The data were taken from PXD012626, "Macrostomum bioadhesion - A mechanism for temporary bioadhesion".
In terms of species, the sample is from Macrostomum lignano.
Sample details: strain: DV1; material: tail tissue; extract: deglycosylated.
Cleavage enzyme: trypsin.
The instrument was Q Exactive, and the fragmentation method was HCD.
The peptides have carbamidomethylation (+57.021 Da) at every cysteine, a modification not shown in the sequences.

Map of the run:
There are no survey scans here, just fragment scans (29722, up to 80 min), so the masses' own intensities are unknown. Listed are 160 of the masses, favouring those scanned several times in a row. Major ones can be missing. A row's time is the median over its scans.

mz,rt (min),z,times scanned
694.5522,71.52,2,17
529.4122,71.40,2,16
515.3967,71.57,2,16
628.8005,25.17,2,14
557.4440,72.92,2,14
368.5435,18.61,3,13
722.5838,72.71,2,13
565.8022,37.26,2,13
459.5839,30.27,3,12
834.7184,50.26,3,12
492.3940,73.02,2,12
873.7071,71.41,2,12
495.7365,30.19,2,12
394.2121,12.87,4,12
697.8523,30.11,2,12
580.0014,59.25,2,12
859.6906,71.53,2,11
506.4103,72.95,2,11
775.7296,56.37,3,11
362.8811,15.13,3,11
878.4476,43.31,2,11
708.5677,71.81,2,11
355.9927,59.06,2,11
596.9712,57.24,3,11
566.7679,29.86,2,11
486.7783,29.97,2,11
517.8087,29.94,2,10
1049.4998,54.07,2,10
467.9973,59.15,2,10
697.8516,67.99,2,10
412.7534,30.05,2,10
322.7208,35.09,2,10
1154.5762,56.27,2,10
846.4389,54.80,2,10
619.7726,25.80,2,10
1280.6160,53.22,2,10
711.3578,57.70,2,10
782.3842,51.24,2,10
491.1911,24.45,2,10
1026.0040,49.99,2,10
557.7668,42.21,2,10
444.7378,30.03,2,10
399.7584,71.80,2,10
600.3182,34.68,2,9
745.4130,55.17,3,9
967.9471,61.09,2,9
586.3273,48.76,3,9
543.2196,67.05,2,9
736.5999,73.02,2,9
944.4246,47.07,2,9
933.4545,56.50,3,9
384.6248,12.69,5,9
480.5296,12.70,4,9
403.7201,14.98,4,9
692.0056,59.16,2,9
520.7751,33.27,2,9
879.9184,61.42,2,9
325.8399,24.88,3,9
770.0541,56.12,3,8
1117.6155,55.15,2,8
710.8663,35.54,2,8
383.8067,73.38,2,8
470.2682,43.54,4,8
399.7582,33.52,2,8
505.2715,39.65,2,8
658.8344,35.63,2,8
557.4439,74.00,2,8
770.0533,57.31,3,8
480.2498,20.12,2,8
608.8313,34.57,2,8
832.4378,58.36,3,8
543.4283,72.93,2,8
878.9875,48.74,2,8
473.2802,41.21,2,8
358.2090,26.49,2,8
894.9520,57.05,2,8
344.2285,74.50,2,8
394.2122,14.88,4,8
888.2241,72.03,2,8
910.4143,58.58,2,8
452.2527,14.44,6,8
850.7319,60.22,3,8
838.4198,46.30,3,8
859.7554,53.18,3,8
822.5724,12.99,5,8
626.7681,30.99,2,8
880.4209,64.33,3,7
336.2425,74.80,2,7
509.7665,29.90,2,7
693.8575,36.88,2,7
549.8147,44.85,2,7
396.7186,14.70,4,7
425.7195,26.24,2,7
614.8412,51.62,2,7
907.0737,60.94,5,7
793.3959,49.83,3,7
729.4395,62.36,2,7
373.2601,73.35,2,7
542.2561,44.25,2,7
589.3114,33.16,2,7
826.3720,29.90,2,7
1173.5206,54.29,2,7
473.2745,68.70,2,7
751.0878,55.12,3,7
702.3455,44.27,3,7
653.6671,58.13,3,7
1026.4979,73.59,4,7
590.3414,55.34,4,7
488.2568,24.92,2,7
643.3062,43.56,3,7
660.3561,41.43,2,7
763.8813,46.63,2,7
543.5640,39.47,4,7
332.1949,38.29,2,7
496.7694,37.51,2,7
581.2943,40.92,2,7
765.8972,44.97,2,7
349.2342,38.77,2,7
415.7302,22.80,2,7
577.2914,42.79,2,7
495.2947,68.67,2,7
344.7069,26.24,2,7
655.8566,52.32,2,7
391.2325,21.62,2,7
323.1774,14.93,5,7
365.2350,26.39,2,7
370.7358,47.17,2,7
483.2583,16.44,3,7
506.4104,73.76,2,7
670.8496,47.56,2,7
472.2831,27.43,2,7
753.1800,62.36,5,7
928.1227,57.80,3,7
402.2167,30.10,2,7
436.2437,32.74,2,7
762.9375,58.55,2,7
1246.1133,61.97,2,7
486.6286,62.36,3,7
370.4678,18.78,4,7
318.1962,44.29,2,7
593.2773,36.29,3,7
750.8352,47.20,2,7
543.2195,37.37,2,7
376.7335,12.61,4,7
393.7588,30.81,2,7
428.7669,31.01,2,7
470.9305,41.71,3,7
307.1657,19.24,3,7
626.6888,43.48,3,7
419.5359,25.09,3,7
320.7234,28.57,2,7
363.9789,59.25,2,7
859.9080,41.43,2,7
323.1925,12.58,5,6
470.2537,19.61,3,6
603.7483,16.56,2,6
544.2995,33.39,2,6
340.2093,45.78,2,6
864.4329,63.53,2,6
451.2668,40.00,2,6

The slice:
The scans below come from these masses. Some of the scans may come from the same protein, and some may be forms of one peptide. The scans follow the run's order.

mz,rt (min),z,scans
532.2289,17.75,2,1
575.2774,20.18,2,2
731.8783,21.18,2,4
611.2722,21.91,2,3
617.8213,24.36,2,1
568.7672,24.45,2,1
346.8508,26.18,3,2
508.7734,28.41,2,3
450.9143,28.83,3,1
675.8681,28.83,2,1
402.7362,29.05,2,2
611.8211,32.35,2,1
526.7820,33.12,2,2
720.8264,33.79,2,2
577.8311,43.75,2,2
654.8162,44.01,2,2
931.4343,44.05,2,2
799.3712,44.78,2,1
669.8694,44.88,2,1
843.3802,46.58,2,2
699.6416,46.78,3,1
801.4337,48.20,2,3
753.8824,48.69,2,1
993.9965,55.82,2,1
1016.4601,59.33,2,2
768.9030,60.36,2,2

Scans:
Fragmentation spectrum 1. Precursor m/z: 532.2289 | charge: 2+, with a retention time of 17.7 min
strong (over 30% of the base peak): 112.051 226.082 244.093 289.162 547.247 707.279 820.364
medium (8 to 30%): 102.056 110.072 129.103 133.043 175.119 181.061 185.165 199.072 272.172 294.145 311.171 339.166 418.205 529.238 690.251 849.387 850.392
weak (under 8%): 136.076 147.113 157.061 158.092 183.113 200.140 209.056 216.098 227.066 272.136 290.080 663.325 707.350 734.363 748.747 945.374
What it could be:
1. ENICEENR, 99%
Fragment ions: a1+ at 102.056, immonium C(cam) at 133.043, y1-NH3+ at 158.092, y1+ at 175.119, a2+ at 216.098, b2-H2O+ at 226.082, b2-NH3+ at 227.066, b2+ at 244.093, y2-NH3+ at 272.136, y2+ at 289.162, int CE at 290.080, b3-H2O+ at 339.166, y3+ at 418.205, y4-H2O+ at 529.238, y4+ at 547.247, y5-NH3+ at 690.251, y5+ at 707.279, y6+ at 820.364

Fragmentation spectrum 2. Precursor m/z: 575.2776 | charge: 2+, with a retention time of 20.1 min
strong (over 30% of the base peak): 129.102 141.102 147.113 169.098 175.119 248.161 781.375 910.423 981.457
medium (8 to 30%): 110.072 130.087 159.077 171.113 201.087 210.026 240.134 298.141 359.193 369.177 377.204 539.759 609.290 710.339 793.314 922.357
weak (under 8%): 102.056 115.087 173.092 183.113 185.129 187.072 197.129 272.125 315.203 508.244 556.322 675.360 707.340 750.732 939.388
What it could be:
1. APAEATTMETK, 99%
Fragment ions: immonium E at 102.056, y1-H2O+ at 129.102, y1-NH3+ at 130.087, a2+ at 141.102, y1+ at 147.113, b2+ at 169.098, int AT at 173.092, int AE at 201.087, b3+ at 240.134, y2+ at 248.161, int AEA at 272.125, int PAE at 298.141, y3-H2O+ at 359.193, b4+ at 369.177, y3+ at 377.204, y4+ at 508.244, y10++ at 539.759, y5+ at 609.290, y6+ at 710.339, y7+ at 781.375, y8+ at 910.423, y9+ at 981.457

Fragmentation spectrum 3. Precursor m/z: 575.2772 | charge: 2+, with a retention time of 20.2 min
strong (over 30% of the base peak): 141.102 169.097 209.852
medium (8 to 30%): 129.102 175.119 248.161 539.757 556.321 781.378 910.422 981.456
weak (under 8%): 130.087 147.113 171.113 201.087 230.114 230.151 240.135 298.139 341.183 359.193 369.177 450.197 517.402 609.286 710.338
Same precursor as scan 2 and at about the same time. Recurring here: scan 2's y1+, y2+, y5+, y6+, y7+, y8+, y9+ and y10++.
What it could be:
1. APAEATTMETK, 99%
Fragment ions: y1-H2O+ at 129.102, y1-NH3+ at 130.087, a2+ at 141.102, y1+ at 147.113, b2+ at 169.097, int AE at 201.087, y2-H2O+ at 230.151, b3+ at 240.135, y2+ at 248.161, int PAE at 298.139, a4+ at 341.183, y3-H2O+ at 359.193, b4+ at 369.177, y10++ at 539.757, y5+ at 609.286, y6+ at 710.338, y7+ at 781.378, y8+ at 910.422, y9+ at 981.456

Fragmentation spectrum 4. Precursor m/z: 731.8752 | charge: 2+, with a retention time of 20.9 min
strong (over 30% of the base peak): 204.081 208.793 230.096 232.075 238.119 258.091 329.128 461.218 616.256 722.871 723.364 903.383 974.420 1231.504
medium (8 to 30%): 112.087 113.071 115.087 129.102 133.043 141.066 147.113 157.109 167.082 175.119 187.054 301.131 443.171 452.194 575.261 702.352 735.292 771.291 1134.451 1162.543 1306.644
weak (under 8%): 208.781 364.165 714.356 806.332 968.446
What it could be:
1. RPAAVASSTSCSLR, 60%
2. another sequence or form, 40%
Fragment ions: immonium R-NH3 at 112.087, immonium C(cam) at 133.043, y1-H2O+ at 157.109, y1+ at 175.119, parent-H2O++ at 722.871, parent-NH3++ at 723.364, y9+ at 968.446, y13+ at 1306.644

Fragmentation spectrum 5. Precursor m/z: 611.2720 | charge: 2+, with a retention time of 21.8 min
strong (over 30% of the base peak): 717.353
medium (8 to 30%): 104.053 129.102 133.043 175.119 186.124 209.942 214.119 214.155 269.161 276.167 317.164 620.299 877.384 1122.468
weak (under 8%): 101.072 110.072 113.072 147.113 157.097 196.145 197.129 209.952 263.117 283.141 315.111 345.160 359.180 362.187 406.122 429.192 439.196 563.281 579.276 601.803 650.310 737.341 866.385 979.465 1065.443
What it could be:
1. VGGMCPGSAETR, 99%
Fragment ions: immonium M at 104.053, a2+ at 129.102, immonium C(cam) at 133.043, b2+ at 157.097, y1+ at 175.119, a3+ at 186.124, b3+ at 214.119, y2+ at 276.167, int CPG at 315.111, a4+ at 317.164, b4+ at 345.160, y7++ at 359.180, int GGMC at 406.122, y8++ at 439.196, y5+ at 563.281, y6+ at 620.299, y7+ at 717.353, y8+ at 877.384, y10+ at 1065.443, y11+ at 1122.468

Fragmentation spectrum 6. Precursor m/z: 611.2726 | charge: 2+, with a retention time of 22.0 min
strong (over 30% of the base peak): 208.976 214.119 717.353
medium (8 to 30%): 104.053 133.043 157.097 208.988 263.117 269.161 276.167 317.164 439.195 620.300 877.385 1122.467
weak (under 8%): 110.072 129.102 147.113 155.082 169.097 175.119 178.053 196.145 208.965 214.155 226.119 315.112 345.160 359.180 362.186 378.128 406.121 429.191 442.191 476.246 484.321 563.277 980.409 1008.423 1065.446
Same precursor as scan 5 and at about the same time. The peaks in common include scan 5's y5+, y6+, y7+, y7++, y8+, y8++, y10+ and y11+.
What it could be:
1. VGGMCPGSAETR, 99%
Fragment ions: immonium M at 104.053, a2+ at 129.102, immonium C(cam) at 133.043, int PG at 155.082, b2+ at 157.097, y1+ at 175.119, b3+ at 214.119, y2+ at 276.167, int CPG at 315.112, a4+ at 317.164, b4+ at 345.160, y7++ at 359.180, int GGMC at 406.121, y8++ at 439.195, int PGSAE at 442.191, y4+ at 476.246, y5+ at 563.277, y6+ at 620.300, y7+ at 717.353, y8+ at 877.385, y9+ at 1008.423, y10+ at 1065.446, y11+ at 1122.467

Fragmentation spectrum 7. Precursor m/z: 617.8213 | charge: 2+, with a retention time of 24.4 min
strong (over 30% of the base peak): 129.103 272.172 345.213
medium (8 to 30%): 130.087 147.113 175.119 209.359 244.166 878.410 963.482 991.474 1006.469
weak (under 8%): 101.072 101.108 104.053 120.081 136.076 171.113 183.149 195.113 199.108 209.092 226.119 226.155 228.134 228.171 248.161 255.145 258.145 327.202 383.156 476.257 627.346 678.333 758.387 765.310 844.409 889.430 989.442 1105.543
What it could be:
1. KVQAEAMMPTK selected as M+1, 99%
Fragment ions: immonium Q at 101.072, a1+ at 101.108, immonium M at 104.053, y1-H2O+ at 129.103, y1-NH3+ at 130.087, y1+ at 147.113, b2+ at 228.171, y2+ at 248.161, y3-H2O+ at 327.202, y3+ at 345.213, y4+ at 476.257, b6+ at 627.346, y6+ at 678.333, b7+ at 758.387, y8+ at 878.410, b8+ at 889.430, y9-NH3+ at 989.442, y9+ at 1006.469, y10+ at 1105.543

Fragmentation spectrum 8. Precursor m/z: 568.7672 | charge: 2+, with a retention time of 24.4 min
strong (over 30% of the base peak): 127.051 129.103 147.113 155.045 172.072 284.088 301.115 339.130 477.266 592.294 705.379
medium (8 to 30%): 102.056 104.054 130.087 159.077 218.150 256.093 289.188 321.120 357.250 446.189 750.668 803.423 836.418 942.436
What it could be:
1. GNEMLN[Deamidated]STAAK, 99%
Fragment ions: immonium E at 102.056, immonium M at 104.054, y1-H2O+ at 129.103, y1-NH3+ at 130.087, y1+ at 147.113, b2-NH3+ at 155.045, b2+ at 172.072, y2+ at 218.150, b3-NH3+ at 284.088, y3+ at 289.188, b3+ at 301.115, y5+ at 477.266, y6+ at 592.294, y7+ at 705.379, y8+ at 836.418

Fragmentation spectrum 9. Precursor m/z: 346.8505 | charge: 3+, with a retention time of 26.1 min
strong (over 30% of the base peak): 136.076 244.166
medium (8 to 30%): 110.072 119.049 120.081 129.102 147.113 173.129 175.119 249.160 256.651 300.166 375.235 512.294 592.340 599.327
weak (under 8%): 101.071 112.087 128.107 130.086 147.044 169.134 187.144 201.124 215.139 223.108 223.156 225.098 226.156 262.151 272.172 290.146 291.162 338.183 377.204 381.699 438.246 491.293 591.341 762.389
What it could be:
1. YIYSHLSR, 99%
Fragment ions: immonium H at 110.072, immonium R-NH3 at 112.087, immonium Y at 136.076, int LS-CO at 173.129, y1+ at 175.119, int LS at 201.124, int SH at 225.098, a2+ at 249.160, y4++ at 256.651, y2+ at 262.151, y5-H2O++ at 291.162, y5++ at 300.166, int SHL at 338.183, y3+ at 375.235, y6++ at 381.699, y4+ at 512.294, y5+ at 599.327, y6+ at 762.389

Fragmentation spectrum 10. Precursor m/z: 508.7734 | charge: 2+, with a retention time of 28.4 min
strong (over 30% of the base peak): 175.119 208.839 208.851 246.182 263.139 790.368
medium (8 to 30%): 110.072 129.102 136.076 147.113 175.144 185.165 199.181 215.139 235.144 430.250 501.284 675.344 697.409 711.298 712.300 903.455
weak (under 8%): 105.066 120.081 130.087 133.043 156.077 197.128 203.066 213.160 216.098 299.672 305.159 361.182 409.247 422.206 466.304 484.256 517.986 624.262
What it could be:
1. ILDNSLGER, 99%
Fragment ions: y1+ at 175.119, a2+ at 199.181, y3+ at 361.182, y6+ at 675.344, y7+ at 790.368, y8+ at 903.455

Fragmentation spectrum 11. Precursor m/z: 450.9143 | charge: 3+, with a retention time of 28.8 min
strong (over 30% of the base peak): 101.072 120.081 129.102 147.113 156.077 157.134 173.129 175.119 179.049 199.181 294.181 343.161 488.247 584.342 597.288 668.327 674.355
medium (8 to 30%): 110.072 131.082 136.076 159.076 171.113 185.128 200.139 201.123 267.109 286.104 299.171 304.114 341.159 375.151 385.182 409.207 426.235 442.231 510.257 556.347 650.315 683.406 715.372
What it could be:
1. KLPTSGVASTDFK, 99%
Fragment ions: immonium F at 120.081, y1-H2O+ at 129.102, y1+ at 147.113, int STD-H2O at 286.104, y2+ at 294.181, int STD at 304.114, int PTSG at 343.161, int ASTD at 375.151, y3+ at 409.207, int PTSGV at 442.231, y4+ at 510.257, a6+ at 556.347, b6+ at 584.342, y5+ at 597.288, y6-H2O+ at 650.315, y6+ at 668.327, b7+ at 683.406

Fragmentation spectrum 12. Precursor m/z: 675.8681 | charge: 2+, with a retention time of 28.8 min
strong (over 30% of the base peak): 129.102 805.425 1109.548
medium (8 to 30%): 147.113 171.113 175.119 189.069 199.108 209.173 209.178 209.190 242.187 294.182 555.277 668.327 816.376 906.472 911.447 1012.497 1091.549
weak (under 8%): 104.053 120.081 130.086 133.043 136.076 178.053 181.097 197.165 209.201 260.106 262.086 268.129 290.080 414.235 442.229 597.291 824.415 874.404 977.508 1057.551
Same neutral mass as scan 11, in a different charge state and at about the same time. Shared peaks include scan 11's y1+, y2+, y5+ and y6+.
What it could be:
1. KLPTSGVASTDFK, 99%
Fragment ions: immonium F at 120.081, y1-H2O+ at 129.102, y1-NH3+ at 130.086, y1+ at 147.113, b2+ at 242.187, y2+ at 294.182, int PTSGV at 442.229, y11++ at 555.277, y5+ at 597.291, y6+ at 668.327, y8+ at 824.415, y9+ at 911.447, y10+ at 1012.497, b11+ at 1057.551, y11+ at 1109.548
Likely interfering peptide: MGANATPTVTMTR/2 at m/z 675.83, with y1+ at 175.119, b2+ at 189.069, b3+ at 260.106, y7+ at 805.425, y8+ at 906.472, y9+ at 977.508, y10+ at 1091.549

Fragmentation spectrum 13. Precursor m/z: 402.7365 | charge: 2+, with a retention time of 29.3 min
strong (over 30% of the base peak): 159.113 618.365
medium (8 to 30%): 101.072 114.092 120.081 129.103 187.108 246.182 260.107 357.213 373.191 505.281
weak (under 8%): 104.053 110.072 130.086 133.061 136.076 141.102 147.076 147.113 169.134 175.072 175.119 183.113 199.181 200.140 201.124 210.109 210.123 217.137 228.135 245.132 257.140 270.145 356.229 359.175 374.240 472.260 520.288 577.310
What it could be:
1. SVLMQVK, 99%
Fragment ions: immonium Q at 101.072, immonium M at 104.053, y1-H2O+ at 129.103, y1-NH3+ at 130.086, y1+ at 147.113, a2+ at 159.113, b2+ at 187.108, int QV-CO at 200.140, int LM-CO at 217.137, int QV at 228.135, int LM at 245.132, y2+ at 246.182, int MQ at 260.107, y3-H2O+ at 356.229, y3-NH3+ at 357.213, int MQV at 359.175, int LMQ at 373.191, y3+ at 374.240, int VLMQ at 472.260, y4+ at 505.281, y5+ at 618.365

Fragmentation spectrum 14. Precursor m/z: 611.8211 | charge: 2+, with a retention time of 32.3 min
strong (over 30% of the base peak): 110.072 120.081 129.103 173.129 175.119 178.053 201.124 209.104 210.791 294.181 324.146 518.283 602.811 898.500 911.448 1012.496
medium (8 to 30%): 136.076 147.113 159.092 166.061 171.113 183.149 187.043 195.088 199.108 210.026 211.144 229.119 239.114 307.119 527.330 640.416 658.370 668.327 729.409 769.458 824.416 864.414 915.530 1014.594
Against scan 11, the neutral mass is about 128.09 Da lighter. Shared peaks include that scan's y1+, y2+ and y6+.
What it could be:
1. LPTSGVASTDFK, 99%
Fragment ions: immonium F at 120.081, y1-H2O+ at 129.103, y1+ at 147.113, a2+ at 183.149, b2+ at 211.144, y2+ at 294.181, parent-H2O++ at 602.811, y6+ at 668.327, y8+ at 824.416, y9+ at 911.448, y10+ at 1012.496

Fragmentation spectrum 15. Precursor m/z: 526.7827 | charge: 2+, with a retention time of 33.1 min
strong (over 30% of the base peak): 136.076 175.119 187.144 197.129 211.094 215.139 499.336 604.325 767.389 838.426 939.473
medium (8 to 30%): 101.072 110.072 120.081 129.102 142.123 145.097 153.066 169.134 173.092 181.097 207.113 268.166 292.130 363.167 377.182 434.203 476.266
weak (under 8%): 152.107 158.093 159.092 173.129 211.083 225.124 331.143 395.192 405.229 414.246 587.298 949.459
What it could be:
1. ITAYQAMVR, 99%
Fragment ions: immonium Q at 101.072, immonium Y at 136.076, int TA-CO at 145.097, y1-NH3+ at 158.093, int TA at 173.092, y1+ at 175.119, a2+ at 187.144, b2-H2O+ at 197.129, b2+ at 215.139, b3-H2O+ at 268.166, int YQ at 292.130, int QAM at 331.143, int AYQ at 363.167, y3+ at 405.229, int AYQA at 434.203, y4+ at 476.266, y5-NH3+ at 587.298, y5+ at 604.325, y6+ at 767.389, y7+ at 838.426, y8+ at 939.473

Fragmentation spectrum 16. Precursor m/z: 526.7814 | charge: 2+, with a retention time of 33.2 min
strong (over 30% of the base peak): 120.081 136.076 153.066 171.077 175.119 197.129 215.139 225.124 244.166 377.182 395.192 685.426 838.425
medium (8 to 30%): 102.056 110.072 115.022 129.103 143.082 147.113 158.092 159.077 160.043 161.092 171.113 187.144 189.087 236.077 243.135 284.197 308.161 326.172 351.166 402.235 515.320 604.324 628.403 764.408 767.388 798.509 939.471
Same precursor as scan 15 and at about the same time. Shared peaks include scan 15's b2+, y1+, y5+, y6+, y7+ and y8+.
What it could be:
1. ITAYQAMVR, 99%
Fragment ions: immonium Y at 136.076, y1-NH3+ at 158.092, y1+ at 175.119, a2+ at 187.144, b2-H2O+ at 197.129, b2+ at 215.139, y5+ at 604.324, y6+ at 767.388, y7+ at 838.425, y8+ at 939.471

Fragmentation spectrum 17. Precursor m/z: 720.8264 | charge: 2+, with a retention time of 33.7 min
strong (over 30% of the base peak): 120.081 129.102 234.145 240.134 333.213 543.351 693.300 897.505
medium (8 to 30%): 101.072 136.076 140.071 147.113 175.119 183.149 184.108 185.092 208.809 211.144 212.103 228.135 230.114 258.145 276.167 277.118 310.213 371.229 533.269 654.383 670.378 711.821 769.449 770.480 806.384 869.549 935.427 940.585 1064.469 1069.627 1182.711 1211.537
What it could be:
1. QTFEELCQETR, 99%
Fragment ions: a1+ at 101.072, immonium F at 120.081, y1+ at 175.119, b2-H2O+ at 212.103, b2+ at 230.114, y2+ at 276.167, y4+ at 533.269, y5+ at 693.300, parent-H2O++ at 711.821, y6+ at 806.384, y7+ at 935.427, y8+ at 1064.469, y9+ at 1211.537

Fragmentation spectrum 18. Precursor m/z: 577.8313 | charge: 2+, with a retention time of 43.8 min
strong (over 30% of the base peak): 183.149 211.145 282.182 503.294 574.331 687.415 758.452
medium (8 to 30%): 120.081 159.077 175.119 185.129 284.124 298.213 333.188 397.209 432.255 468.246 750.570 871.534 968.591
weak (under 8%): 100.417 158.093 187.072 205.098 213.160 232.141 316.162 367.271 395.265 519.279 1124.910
What it could be:
1. DAPLALAAVTGR, 99%
Fragment ions: y1-NH3+ at 158.093, a2+ at 159.077, y1+ at 175.119, int PL-CO at 183.149, int LA at 185.129, b2+ at 187.072, int PL at 211.145, y2+ at 232.141, int APL at 282.182, b3+ at 284.124, int LAL at 298.213, y3-NH3+ at 316.162, y3+ at 333.188, int PLAL at 395.265, b4+ at 397.209, y4+ at 432.255, b5+ at 468.246, y5+ at 503.294, y6+ at 574.331, y7+ at 687.415, y8+ at 758.452, y9+ at 871.534, y10+ at 968.591

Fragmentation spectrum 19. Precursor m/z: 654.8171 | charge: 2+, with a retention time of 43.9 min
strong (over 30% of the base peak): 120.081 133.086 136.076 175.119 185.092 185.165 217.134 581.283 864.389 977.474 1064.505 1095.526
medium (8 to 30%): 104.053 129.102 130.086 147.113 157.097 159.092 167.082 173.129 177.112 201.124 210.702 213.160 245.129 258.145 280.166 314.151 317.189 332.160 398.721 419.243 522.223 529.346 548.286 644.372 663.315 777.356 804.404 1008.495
What it could be:
1. FPSLSNDELMR, 99%
Fragment ions: immonium M at 104.053, immonium F at 120.081, int PS-CO at 157.097, int PS-H2O at 167.082, int SL-CO at 173.129, y1+ at 175.119, int PS at 185.092, int SL at 201.124, a2+ at 217.134, b2+ at 245.129, b3-H2O+ at 314.151, b3+ at 332.160, y3+ at 419.243, y4+ at 548.286, y10++ at 581.283, y5+ at 663.315, y6+ at 777.356, y7+ at 864.389, y8+ at 977.474, y9+ at 1064.505

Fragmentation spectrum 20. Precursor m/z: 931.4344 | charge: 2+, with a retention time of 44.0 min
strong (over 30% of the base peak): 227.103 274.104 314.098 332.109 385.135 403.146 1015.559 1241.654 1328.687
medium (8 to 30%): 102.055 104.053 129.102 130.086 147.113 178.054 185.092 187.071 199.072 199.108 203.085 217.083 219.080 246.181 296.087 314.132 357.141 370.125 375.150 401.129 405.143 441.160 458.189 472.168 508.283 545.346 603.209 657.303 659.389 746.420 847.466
What it could be:
1. ESDAMSPEPATSNWLVK, 99%
Fragment ions: a1+ at 102.055, immonium M at 104.053, y1-H2O+ at 129.102, y1-NH3+ at 130.086, y1+ at 147.113, int SP at 185.092, int DA at 187.071, b2-H2O+ at 199.072, int PE-CO at 199.108, int AM at 203.085, b2+ at 217.083, int MS at 219.080, int PE at 227.103, y2+ at 246.181, int SDA at 274.104, b3-H2O+ at 314.098, b3+ at 332.109, a4+ at 375.150, b4-H2O+ at 385.135, b4+ at 403.146, int SDAM at 405.143, y9++ at 508.283, y4+ at 545.346, b6-H2O+ at 603.209, int PATSNW at 657.303, y5+ at 659.389, y6+ at 746.420, y7+ at 847.466, y9+ at 1015.559, y11+ at 1241.654, y12+ at 1328.687

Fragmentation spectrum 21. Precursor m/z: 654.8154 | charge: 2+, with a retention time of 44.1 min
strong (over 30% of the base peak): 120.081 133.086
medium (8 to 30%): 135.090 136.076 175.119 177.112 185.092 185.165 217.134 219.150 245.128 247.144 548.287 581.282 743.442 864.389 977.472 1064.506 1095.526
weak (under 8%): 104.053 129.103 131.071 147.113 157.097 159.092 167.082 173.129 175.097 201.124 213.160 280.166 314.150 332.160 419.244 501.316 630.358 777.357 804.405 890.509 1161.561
The same precursor as scan 19 and at about the same time. The peaks in common include that scan's y1+, y3+, y4+, y6+, y7+, y8+, y9+ and y10++.
What it could be:
1. FPSLSNDELMR, 99%
Fragment ions: immonium M at 104.053, immonium F at 120.081, y1+ at 175.119, a2+ at 217.134, b2+ at 245.128, b3-H2O+ at 314.150, b3+ at 332.160, y3+ at 419.244, y4+ at 548.287, y10++ at 581.282, y6+ at 777.357, y7+ at 864.389, y8+ at 977.472, y9+ at 1064.506, y10+ at 1161.561

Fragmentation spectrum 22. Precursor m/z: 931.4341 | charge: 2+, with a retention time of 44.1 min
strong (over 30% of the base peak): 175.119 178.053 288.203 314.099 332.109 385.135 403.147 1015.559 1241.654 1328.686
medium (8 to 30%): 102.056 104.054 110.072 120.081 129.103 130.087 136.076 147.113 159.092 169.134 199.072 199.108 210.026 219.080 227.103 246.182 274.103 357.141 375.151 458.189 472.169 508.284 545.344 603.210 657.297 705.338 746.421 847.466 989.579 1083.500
Same precursor as scan 20 and at about the same time. The peaks in common include scan 20's y2+, y4+, y6+, y7+, y9+, y9++, y11+ and y12+.
What it could be:
1. ESDAMSPEPATSNWLVK, 99%
Fragment ions: a1+ at 102.056, immonium M at 104.054, y1-H2O+ at 129.103, y1-NH3+ at 130.087, y1+ at 147.113, immonium W at 159.092, b2-H2O+ at 199.072, int PE-CO at 199.108, int MS at 219.080, int PE at 227.103, y2+ at 246.182, int SDA at 274.103, b3-H2O+ at 314.099, b3+ at 332.109, a4+ at 375.151, b4-H2O+ at 385.135, b4+ at 403.147, y9++ at 508.284, y4+ at 545.344, b6-H2O+ at 603.210, int PATSNW at 657.297, y6+ at 746.421, y7+ at 847.466, y9+ at 1015.559, y11+ at 1241.654, y12+ at 1328.686

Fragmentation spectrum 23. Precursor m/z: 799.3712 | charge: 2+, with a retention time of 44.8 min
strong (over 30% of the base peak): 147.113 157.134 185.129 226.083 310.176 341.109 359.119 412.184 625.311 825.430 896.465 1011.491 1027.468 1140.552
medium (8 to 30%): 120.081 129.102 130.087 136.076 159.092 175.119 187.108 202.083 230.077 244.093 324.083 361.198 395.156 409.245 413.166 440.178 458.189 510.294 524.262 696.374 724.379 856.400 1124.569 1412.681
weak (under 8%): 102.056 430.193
What it could be:
1. ENDVLGNCWTVYK, 99%
Fragment ions: a1+ at 102.056, y1-H2O+ at 129.102, y1-NH3+ at 130.087, immonium Y at 136.076, y1+ at 147.113, immonium W at 159.092, int ND-CO at 202.083, b2-H2O+ at 226.083, int ND at 230.077, b2+ at 244.093, y2+ at 310.176, b3-H2O+ at 341.109, b3+ at 359.119, y3+ at 409.245, a4+ at 430.193, b4-H2O+ at 440.178, b4+ at 458.189, y4+ at 510.294, y5+ at 696.374, y6+ at 856.400, y8+ at 1027.468, y9+ at 1140.552

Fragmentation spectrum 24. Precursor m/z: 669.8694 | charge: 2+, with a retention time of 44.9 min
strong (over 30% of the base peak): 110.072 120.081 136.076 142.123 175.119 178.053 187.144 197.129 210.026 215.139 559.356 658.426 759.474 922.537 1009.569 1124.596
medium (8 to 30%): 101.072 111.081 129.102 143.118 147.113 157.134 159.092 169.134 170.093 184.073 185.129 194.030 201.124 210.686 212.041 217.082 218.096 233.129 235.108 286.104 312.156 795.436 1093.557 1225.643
What it could be:
1. LTDSYTVSAILR, 99%
Fragment ions: immonium Y at 136.076, int AI-CO at 157.134, y1+ at 175.119, int AI at 185.129, a2+ at 187.144, b2-H2O+ at 197.129, int TV at 201.124, b2+ at 215.139, int TD at 217.082, b3-H2O+ at 312.156, y5+ at 559.356, y6+ at 658.426, y7+ at 759.474, y8+ at 922.537, y9+ at 1009.569, y10+ at 1124.596, y11+ at 1225.643

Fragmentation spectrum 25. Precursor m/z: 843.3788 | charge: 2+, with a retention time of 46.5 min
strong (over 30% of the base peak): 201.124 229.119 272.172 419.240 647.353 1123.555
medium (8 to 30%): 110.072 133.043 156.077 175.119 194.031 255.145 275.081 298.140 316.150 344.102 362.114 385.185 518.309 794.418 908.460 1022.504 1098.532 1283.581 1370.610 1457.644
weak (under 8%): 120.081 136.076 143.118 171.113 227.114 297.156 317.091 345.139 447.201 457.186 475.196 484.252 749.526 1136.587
What it could be:
1. DLSSCTNNFEVFPR, 90%
Fragment ions: immonium F at 120.081, immonium C(cam) at 133.043, y1+ at 175.119, a2+ at 201.124, b2+ at 229.119, y2-NH3+ at 255.145, y2+ at 272.172, b3-H2O+ at 298.140, b3+ at 316.150, y3+ at 419.240, y4+ at 518.309, y5+ at 647.353, y6+ at 794.418, y7+ at 908.460, y8+ at 1022.504, y9+ at 1123.555, y10+ at 1283.581, y11+ at 1370.610, y12+ at 1457.644

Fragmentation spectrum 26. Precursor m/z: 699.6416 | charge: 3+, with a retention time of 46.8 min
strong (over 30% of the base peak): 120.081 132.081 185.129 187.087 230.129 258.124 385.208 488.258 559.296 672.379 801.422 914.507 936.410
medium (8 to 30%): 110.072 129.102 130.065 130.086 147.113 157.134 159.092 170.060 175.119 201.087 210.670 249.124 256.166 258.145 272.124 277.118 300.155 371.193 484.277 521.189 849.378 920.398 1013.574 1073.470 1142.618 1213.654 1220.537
What it could be:
1. AWFEEDVFHSGNECLEK, 90%
Fragment ions: immonium H at 110.072, immonium F at 120.081, y1-H2O+ at 129.102, y1-NH3+ at 130.086, y1+ at 147.113, immonium W at 159.092, a2+ at 230.129, b2+ at 258.124, y2-H2O+ at 258.145, int FEED at 521.189, y7+ at 849.378, y15++ at 920.398, y8+ at 936.410, y9+ at 1073.470, y10+ at 1220.537

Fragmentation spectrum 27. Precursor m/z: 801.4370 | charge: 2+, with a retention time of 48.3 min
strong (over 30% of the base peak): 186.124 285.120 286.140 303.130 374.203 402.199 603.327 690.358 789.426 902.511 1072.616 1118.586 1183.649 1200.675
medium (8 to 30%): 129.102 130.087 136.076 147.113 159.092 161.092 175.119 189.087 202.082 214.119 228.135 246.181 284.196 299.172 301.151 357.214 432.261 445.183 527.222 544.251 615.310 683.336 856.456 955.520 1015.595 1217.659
What it could be:
1. TSNVQGLLVSGNWVK, 99%
Fragment ions: y1-H2O+ at 129.102, y1-NH3+ at 130.087, y1+ at 147.113, immonium W at 159.092, a2+ at 161.092, int NV-CO at 186.124, b2+ at 189.087, int SN at 202.082, int NV at 214.119, int VQ at 228.135, y2+ at 246.181, int GLL at 284.196, b3-H2O+ at 285.120, int QGL at 299.172, int SNV at 301.151, b3+ at 303.130, int LVSG at 357.214, a4+ at 374.203, b4+ at 402.199, y3+ at 432.261, int SGNW at 445.183, y5+ at 603.327, b7-NH3+ at 683.336, y6+ at 690.358, y7+ at 789.426, y8+ at 902.511, y9+ at 1015.595, y10+ at 1072.616, y11-NH3+ at 1183.649, y11+ at 1200.675
Likely interfering peptide: LGDVVYVQLPEVDR/2 at m/z 801.43, with y1+ at 175.119, b3+ at 286.140, y5+ at 615.310, y7+ at 856.456, y8+ at 955.520, y9+ at 1118.586, y10+ at 1217.659

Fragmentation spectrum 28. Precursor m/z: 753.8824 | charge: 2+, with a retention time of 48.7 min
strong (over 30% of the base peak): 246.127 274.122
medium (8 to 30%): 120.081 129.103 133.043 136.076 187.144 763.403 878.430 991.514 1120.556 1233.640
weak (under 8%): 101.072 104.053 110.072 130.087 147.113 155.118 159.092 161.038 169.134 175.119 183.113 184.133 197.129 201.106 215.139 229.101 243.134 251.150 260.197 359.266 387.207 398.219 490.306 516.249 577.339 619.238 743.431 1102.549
What it could be:
1. CIIELDGESMVIK, 99%
Fragment ions: immonium M at 104.053, y1-H2O+ at 129.103, y1-NH3+ at 130.087, a1+ at 133.043, y1+ at 147.113, int IE-CO at 215.139, int IE at 243.134, a2+ at 246.127, y2+ at 260.197, b2+ at 274.122, y3+ at 359.266, b3+ at 387.207, y4+ at 490.306, b4+ at 516.249, y5+ at 577.339, y7+ at 763.403, y8+ at 878.430, y9+ at 991.514, y10-H2O+ at 1102.549, y10+ at 1120.556, y11+ at 1233.640

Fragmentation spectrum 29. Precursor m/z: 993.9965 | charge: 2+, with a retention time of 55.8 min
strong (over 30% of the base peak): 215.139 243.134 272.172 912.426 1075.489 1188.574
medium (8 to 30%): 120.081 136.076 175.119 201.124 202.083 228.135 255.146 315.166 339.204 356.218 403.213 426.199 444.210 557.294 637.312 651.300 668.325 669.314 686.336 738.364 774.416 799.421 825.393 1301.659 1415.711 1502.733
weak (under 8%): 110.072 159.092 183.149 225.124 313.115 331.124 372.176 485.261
What it could be:
1. IELESNLIYSSTSFMPR, 99%
Fragment ions: immonium F at 120.081, immonium Y at 136.076, y1+ at 175.119, int SN at 202.083, a2+ at 215.139, b2-H2O+ at 225.124, int NL at 228.135, b2+ at 243.134, y2-NH3+ at 255.146, y2+ at 272.172, int ESN-H2O at 313.115, int SNL at 315.166, int ESN at 331.124, b3+ at 356.218, int ELE at 372.176, y3+ at 403.213, int LESN at 444.210, b4+ at 485.261, y5+ at 637.312, b6-H2O+ at 668.325, b6-NH3+ at 669.314, b6+ at 686.336, y6+ at 738.364, b7+ at 799.421, y7+ at 825.393, y8+ at 912.426, y9+ at 1075.489, y10+ at 1188.574, y11+ at 1301.659, y12+ at 1415.711, y13+ at 1502.733

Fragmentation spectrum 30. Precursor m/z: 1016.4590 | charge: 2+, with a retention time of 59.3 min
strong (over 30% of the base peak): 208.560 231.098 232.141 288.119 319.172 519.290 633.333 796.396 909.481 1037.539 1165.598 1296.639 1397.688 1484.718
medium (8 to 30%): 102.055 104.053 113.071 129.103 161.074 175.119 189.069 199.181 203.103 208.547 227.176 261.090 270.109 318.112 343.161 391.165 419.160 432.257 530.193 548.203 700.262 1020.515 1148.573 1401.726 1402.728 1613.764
What it could be:
1. TEGMESTMQQLYNSLSGR, 99%
Fragment ions: immonium E at 102.055, immonium M at 104.053, int GM-CO at 161.074, y1+ at 175.119, int GM at 189.069, a2+ at 203.103, b2+ at 231.098, y2+ at 232.141, int ME at 261.090, b3-H2O+ at 270.109, b3+ at 288.119, int EGM at 318.112, y3+ at 319.172, a4+ at 391.165, b4+ at 419.160, y4+ at 432.257, y5+ at 519.290, b5-H2O+ at 530.193, b5+ at 548.203, y6+ at 633.333, y7+ at 796.396, y8+ at 909.481, y9-NH3+ at 1020.515, y9+ at 1037.539, y10-NH3+ at 1148.573, y10+ at 1165.598, y11+ at 1296.639, y12+ at 1397.688, y13+ at 1484.718, y14+ at 1613.764

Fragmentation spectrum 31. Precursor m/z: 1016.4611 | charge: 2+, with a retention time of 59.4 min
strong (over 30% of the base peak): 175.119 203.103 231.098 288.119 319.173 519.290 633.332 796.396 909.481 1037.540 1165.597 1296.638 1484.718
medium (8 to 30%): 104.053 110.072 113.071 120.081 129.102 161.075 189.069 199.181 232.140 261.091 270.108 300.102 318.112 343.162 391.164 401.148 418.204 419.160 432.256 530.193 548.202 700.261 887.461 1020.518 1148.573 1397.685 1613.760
The same precursor as scan 30 and at about the same time. Shared peaks include that scan's y7+, y8+, y9+, y10+, y11+, y12+, y13+ and y14+.
What it could be:
1. TEGMESTMQQLYNSLSGR, 99%
Fragment ions: immonium M at 104.053, int GM-CO at 161.075, y1+ at 175.119, int GM at 189.069, a2+ at 203.103, b2+ at 231.098, y2+ at 232.140, int ME at 261.091, b3-H2O+ at 270.108, b3+ at 288.119, int EGM-H2O at 300.102, int EGM at 318.112, y3+ at 319.173, a4+ at 391.164, b4-H2O+ at 401.148, b4+ at 419.160, y4+ at 432.256, y5+ at 519.290, b5-H2O+ at 530.193, b5+ at 548.202, y6+ at 633.332, y7+ at 796.396, y8+ at 909.481, y9-NH3+ at 1020.518, y9+ at 1037.540, y10-NH3+ at 1148.573, y10+ at 1165.597, y11+ at 1296.638, y12+ at 1397.685, y13+ at 1484.718, y14+ at 1613.760

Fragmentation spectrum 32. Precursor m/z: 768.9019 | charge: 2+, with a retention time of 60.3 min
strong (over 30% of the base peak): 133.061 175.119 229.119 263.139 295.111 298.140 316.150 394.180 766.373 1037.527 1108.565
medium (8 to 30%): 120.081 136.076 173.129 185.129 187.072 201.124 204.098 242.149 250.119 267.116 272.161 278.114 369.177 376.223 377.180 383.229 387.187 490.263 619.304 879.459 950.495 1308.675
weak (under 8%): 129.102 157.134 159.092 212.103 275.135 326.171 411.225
What it could be:
1. LDSLASALFEISDR, 99%
Fragment ions: immonium F at 120.081, int LA-CO at 157.134, y1+ at 175.119, int LA at 185.129, a2+ at 201.124, b2+ at 229.119, int SLA at 272.161, b3-H2O+ at 298.140, b3+ at 316.150, y3+ at 377.180, int DSLA at 387.187, b4-H2O+ at 411.225, y4+ at 490.263, y5+ at 619.304, y6+ at 766.373, y7+ at 879.459, y8+ at 950.495, y9+ at 1037.527, y10+ at 1108.565, y12+ at 1308.675

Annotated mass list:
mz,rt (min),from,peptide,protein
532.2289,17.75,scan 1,ENICEENR,Vitellogenin domain-containing protein (A0A267GF58)
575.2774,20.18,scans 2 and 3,APAEATTMETK,Vitellogenin domain-containing protein (A0A267GF58)
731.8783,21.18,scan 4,RPAAVASSTSCSLR (uncertain),"Vitellogenin domain-containing protein (A0A267GF58), if the peptide is right"
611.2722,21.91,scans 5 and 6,VGGMCPGSAETR,Vitellogenin domain-containing protein (A0A267GF58)
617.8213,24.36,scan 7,KVQAEAMMPTK selected as M+1,Vitellogenin domain-containing protein (A0A267GF58)
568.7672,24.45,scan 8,GNEMLN[Deamidated]STAAK,Vitellogenin domain-containing protein (A0A267GF58)
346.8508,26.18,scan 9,YIYSHLSR,Vitellogenin domain-containing protein (A0A267GF58)
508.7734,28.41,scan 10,ILDNSLGER,Vitellogenin domain-containing protein (A0A267GF58)
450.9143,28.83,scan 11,KLPTSGVASTDFK,Vitellogenin domain-containing protein (A0A267GF58)
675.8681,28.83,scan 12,KLPTSGVASTDFK,Vitellogenin domain-containing protein (A0A267GF58)
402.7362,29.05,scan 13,SVLMQVK,Vitellogenin domain-containing protein (A0A267GF58)
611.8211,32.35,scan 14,LPTSGVASTDFK,Vitellogenin domain-containing protein (A0A267GF58)
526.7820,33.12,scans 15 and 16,ITAYQAMVR,Vitellogenin domain-containing protein (A0A267GF58)
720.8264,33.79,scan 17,QTFEELCQETR,Vitellogenin domain-containing protein (A0A267GF58)
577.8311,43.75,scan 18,DAPLALAAVTGR,Vitellogenin domain-containing protein (A0A267GF58)
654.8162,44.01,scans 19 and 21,FPSLSNDELMR,Vitellogenin domain-containing protein (A0A267GF58)
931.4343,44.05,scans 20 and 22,ESDAMSPEPATSNWLVK,Vitellogenin domain-containing protein (A0A267GF58)
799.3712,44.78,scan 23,ENDVLGNCWTVYK,Vitellogenin domain-containing protein (A0A267GF58)
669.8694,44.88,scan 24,LTDSYTVSAILR,Vitellogenin domain-containing protein (A0A267GF58)
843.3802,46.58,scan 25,DLSSCTNNFEVFPR,Vitellogenin domain-containing protein (A0A267GF58)
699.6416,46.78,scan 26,AWFEEDVFHSGNECLEK,Vitellogenin domain-containing protein (A0A267GF58)
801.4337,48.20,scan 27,TSNVQGLLVSGNWVK,Vitellogenin domain-containing protein (A0A267GF58)
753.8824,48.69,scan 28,CIIELDGESMVIK,Vitellogenin domain-containing protein (A0A267GF58)
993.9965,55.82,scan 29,IELESNLIYSSTSFMPR,Vitellogenin domain-containing protein (A0A267GF58)
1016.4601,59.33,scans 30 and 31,TEGMESTMQQLYNSLSGR,Vitellogenin domain-containing protein (A0A267GF58)
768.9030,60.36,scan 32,LDSLASALFEISDR,Vitellogenin domain-containing protein (A0A267GF58)

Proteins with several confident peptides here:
- Scans 1, 2, 3, 5, 6, 7, 8, 9, 10, 11, 12, 13, 14, 15, 16, 17, 18, 19, 20, 21, 22, 23, 24, 25, 26, 27, 28, 29, 30, 31 and 32: 24 peptides of Vitellogenin domain-containing protein (BOX15_Mlig024341g3, A0A267GF58). These scans cover residues 90-96, 123-133, 156-167, 195-207, 219-232, 256-285, 303-316, 334-363, 368-389, 450-466, 488-510, 601-611, 627-635, 667-674, 682-693, 702-716, 727-743 and 769-786 of its 3662 residues. Scan 4 may belong here too.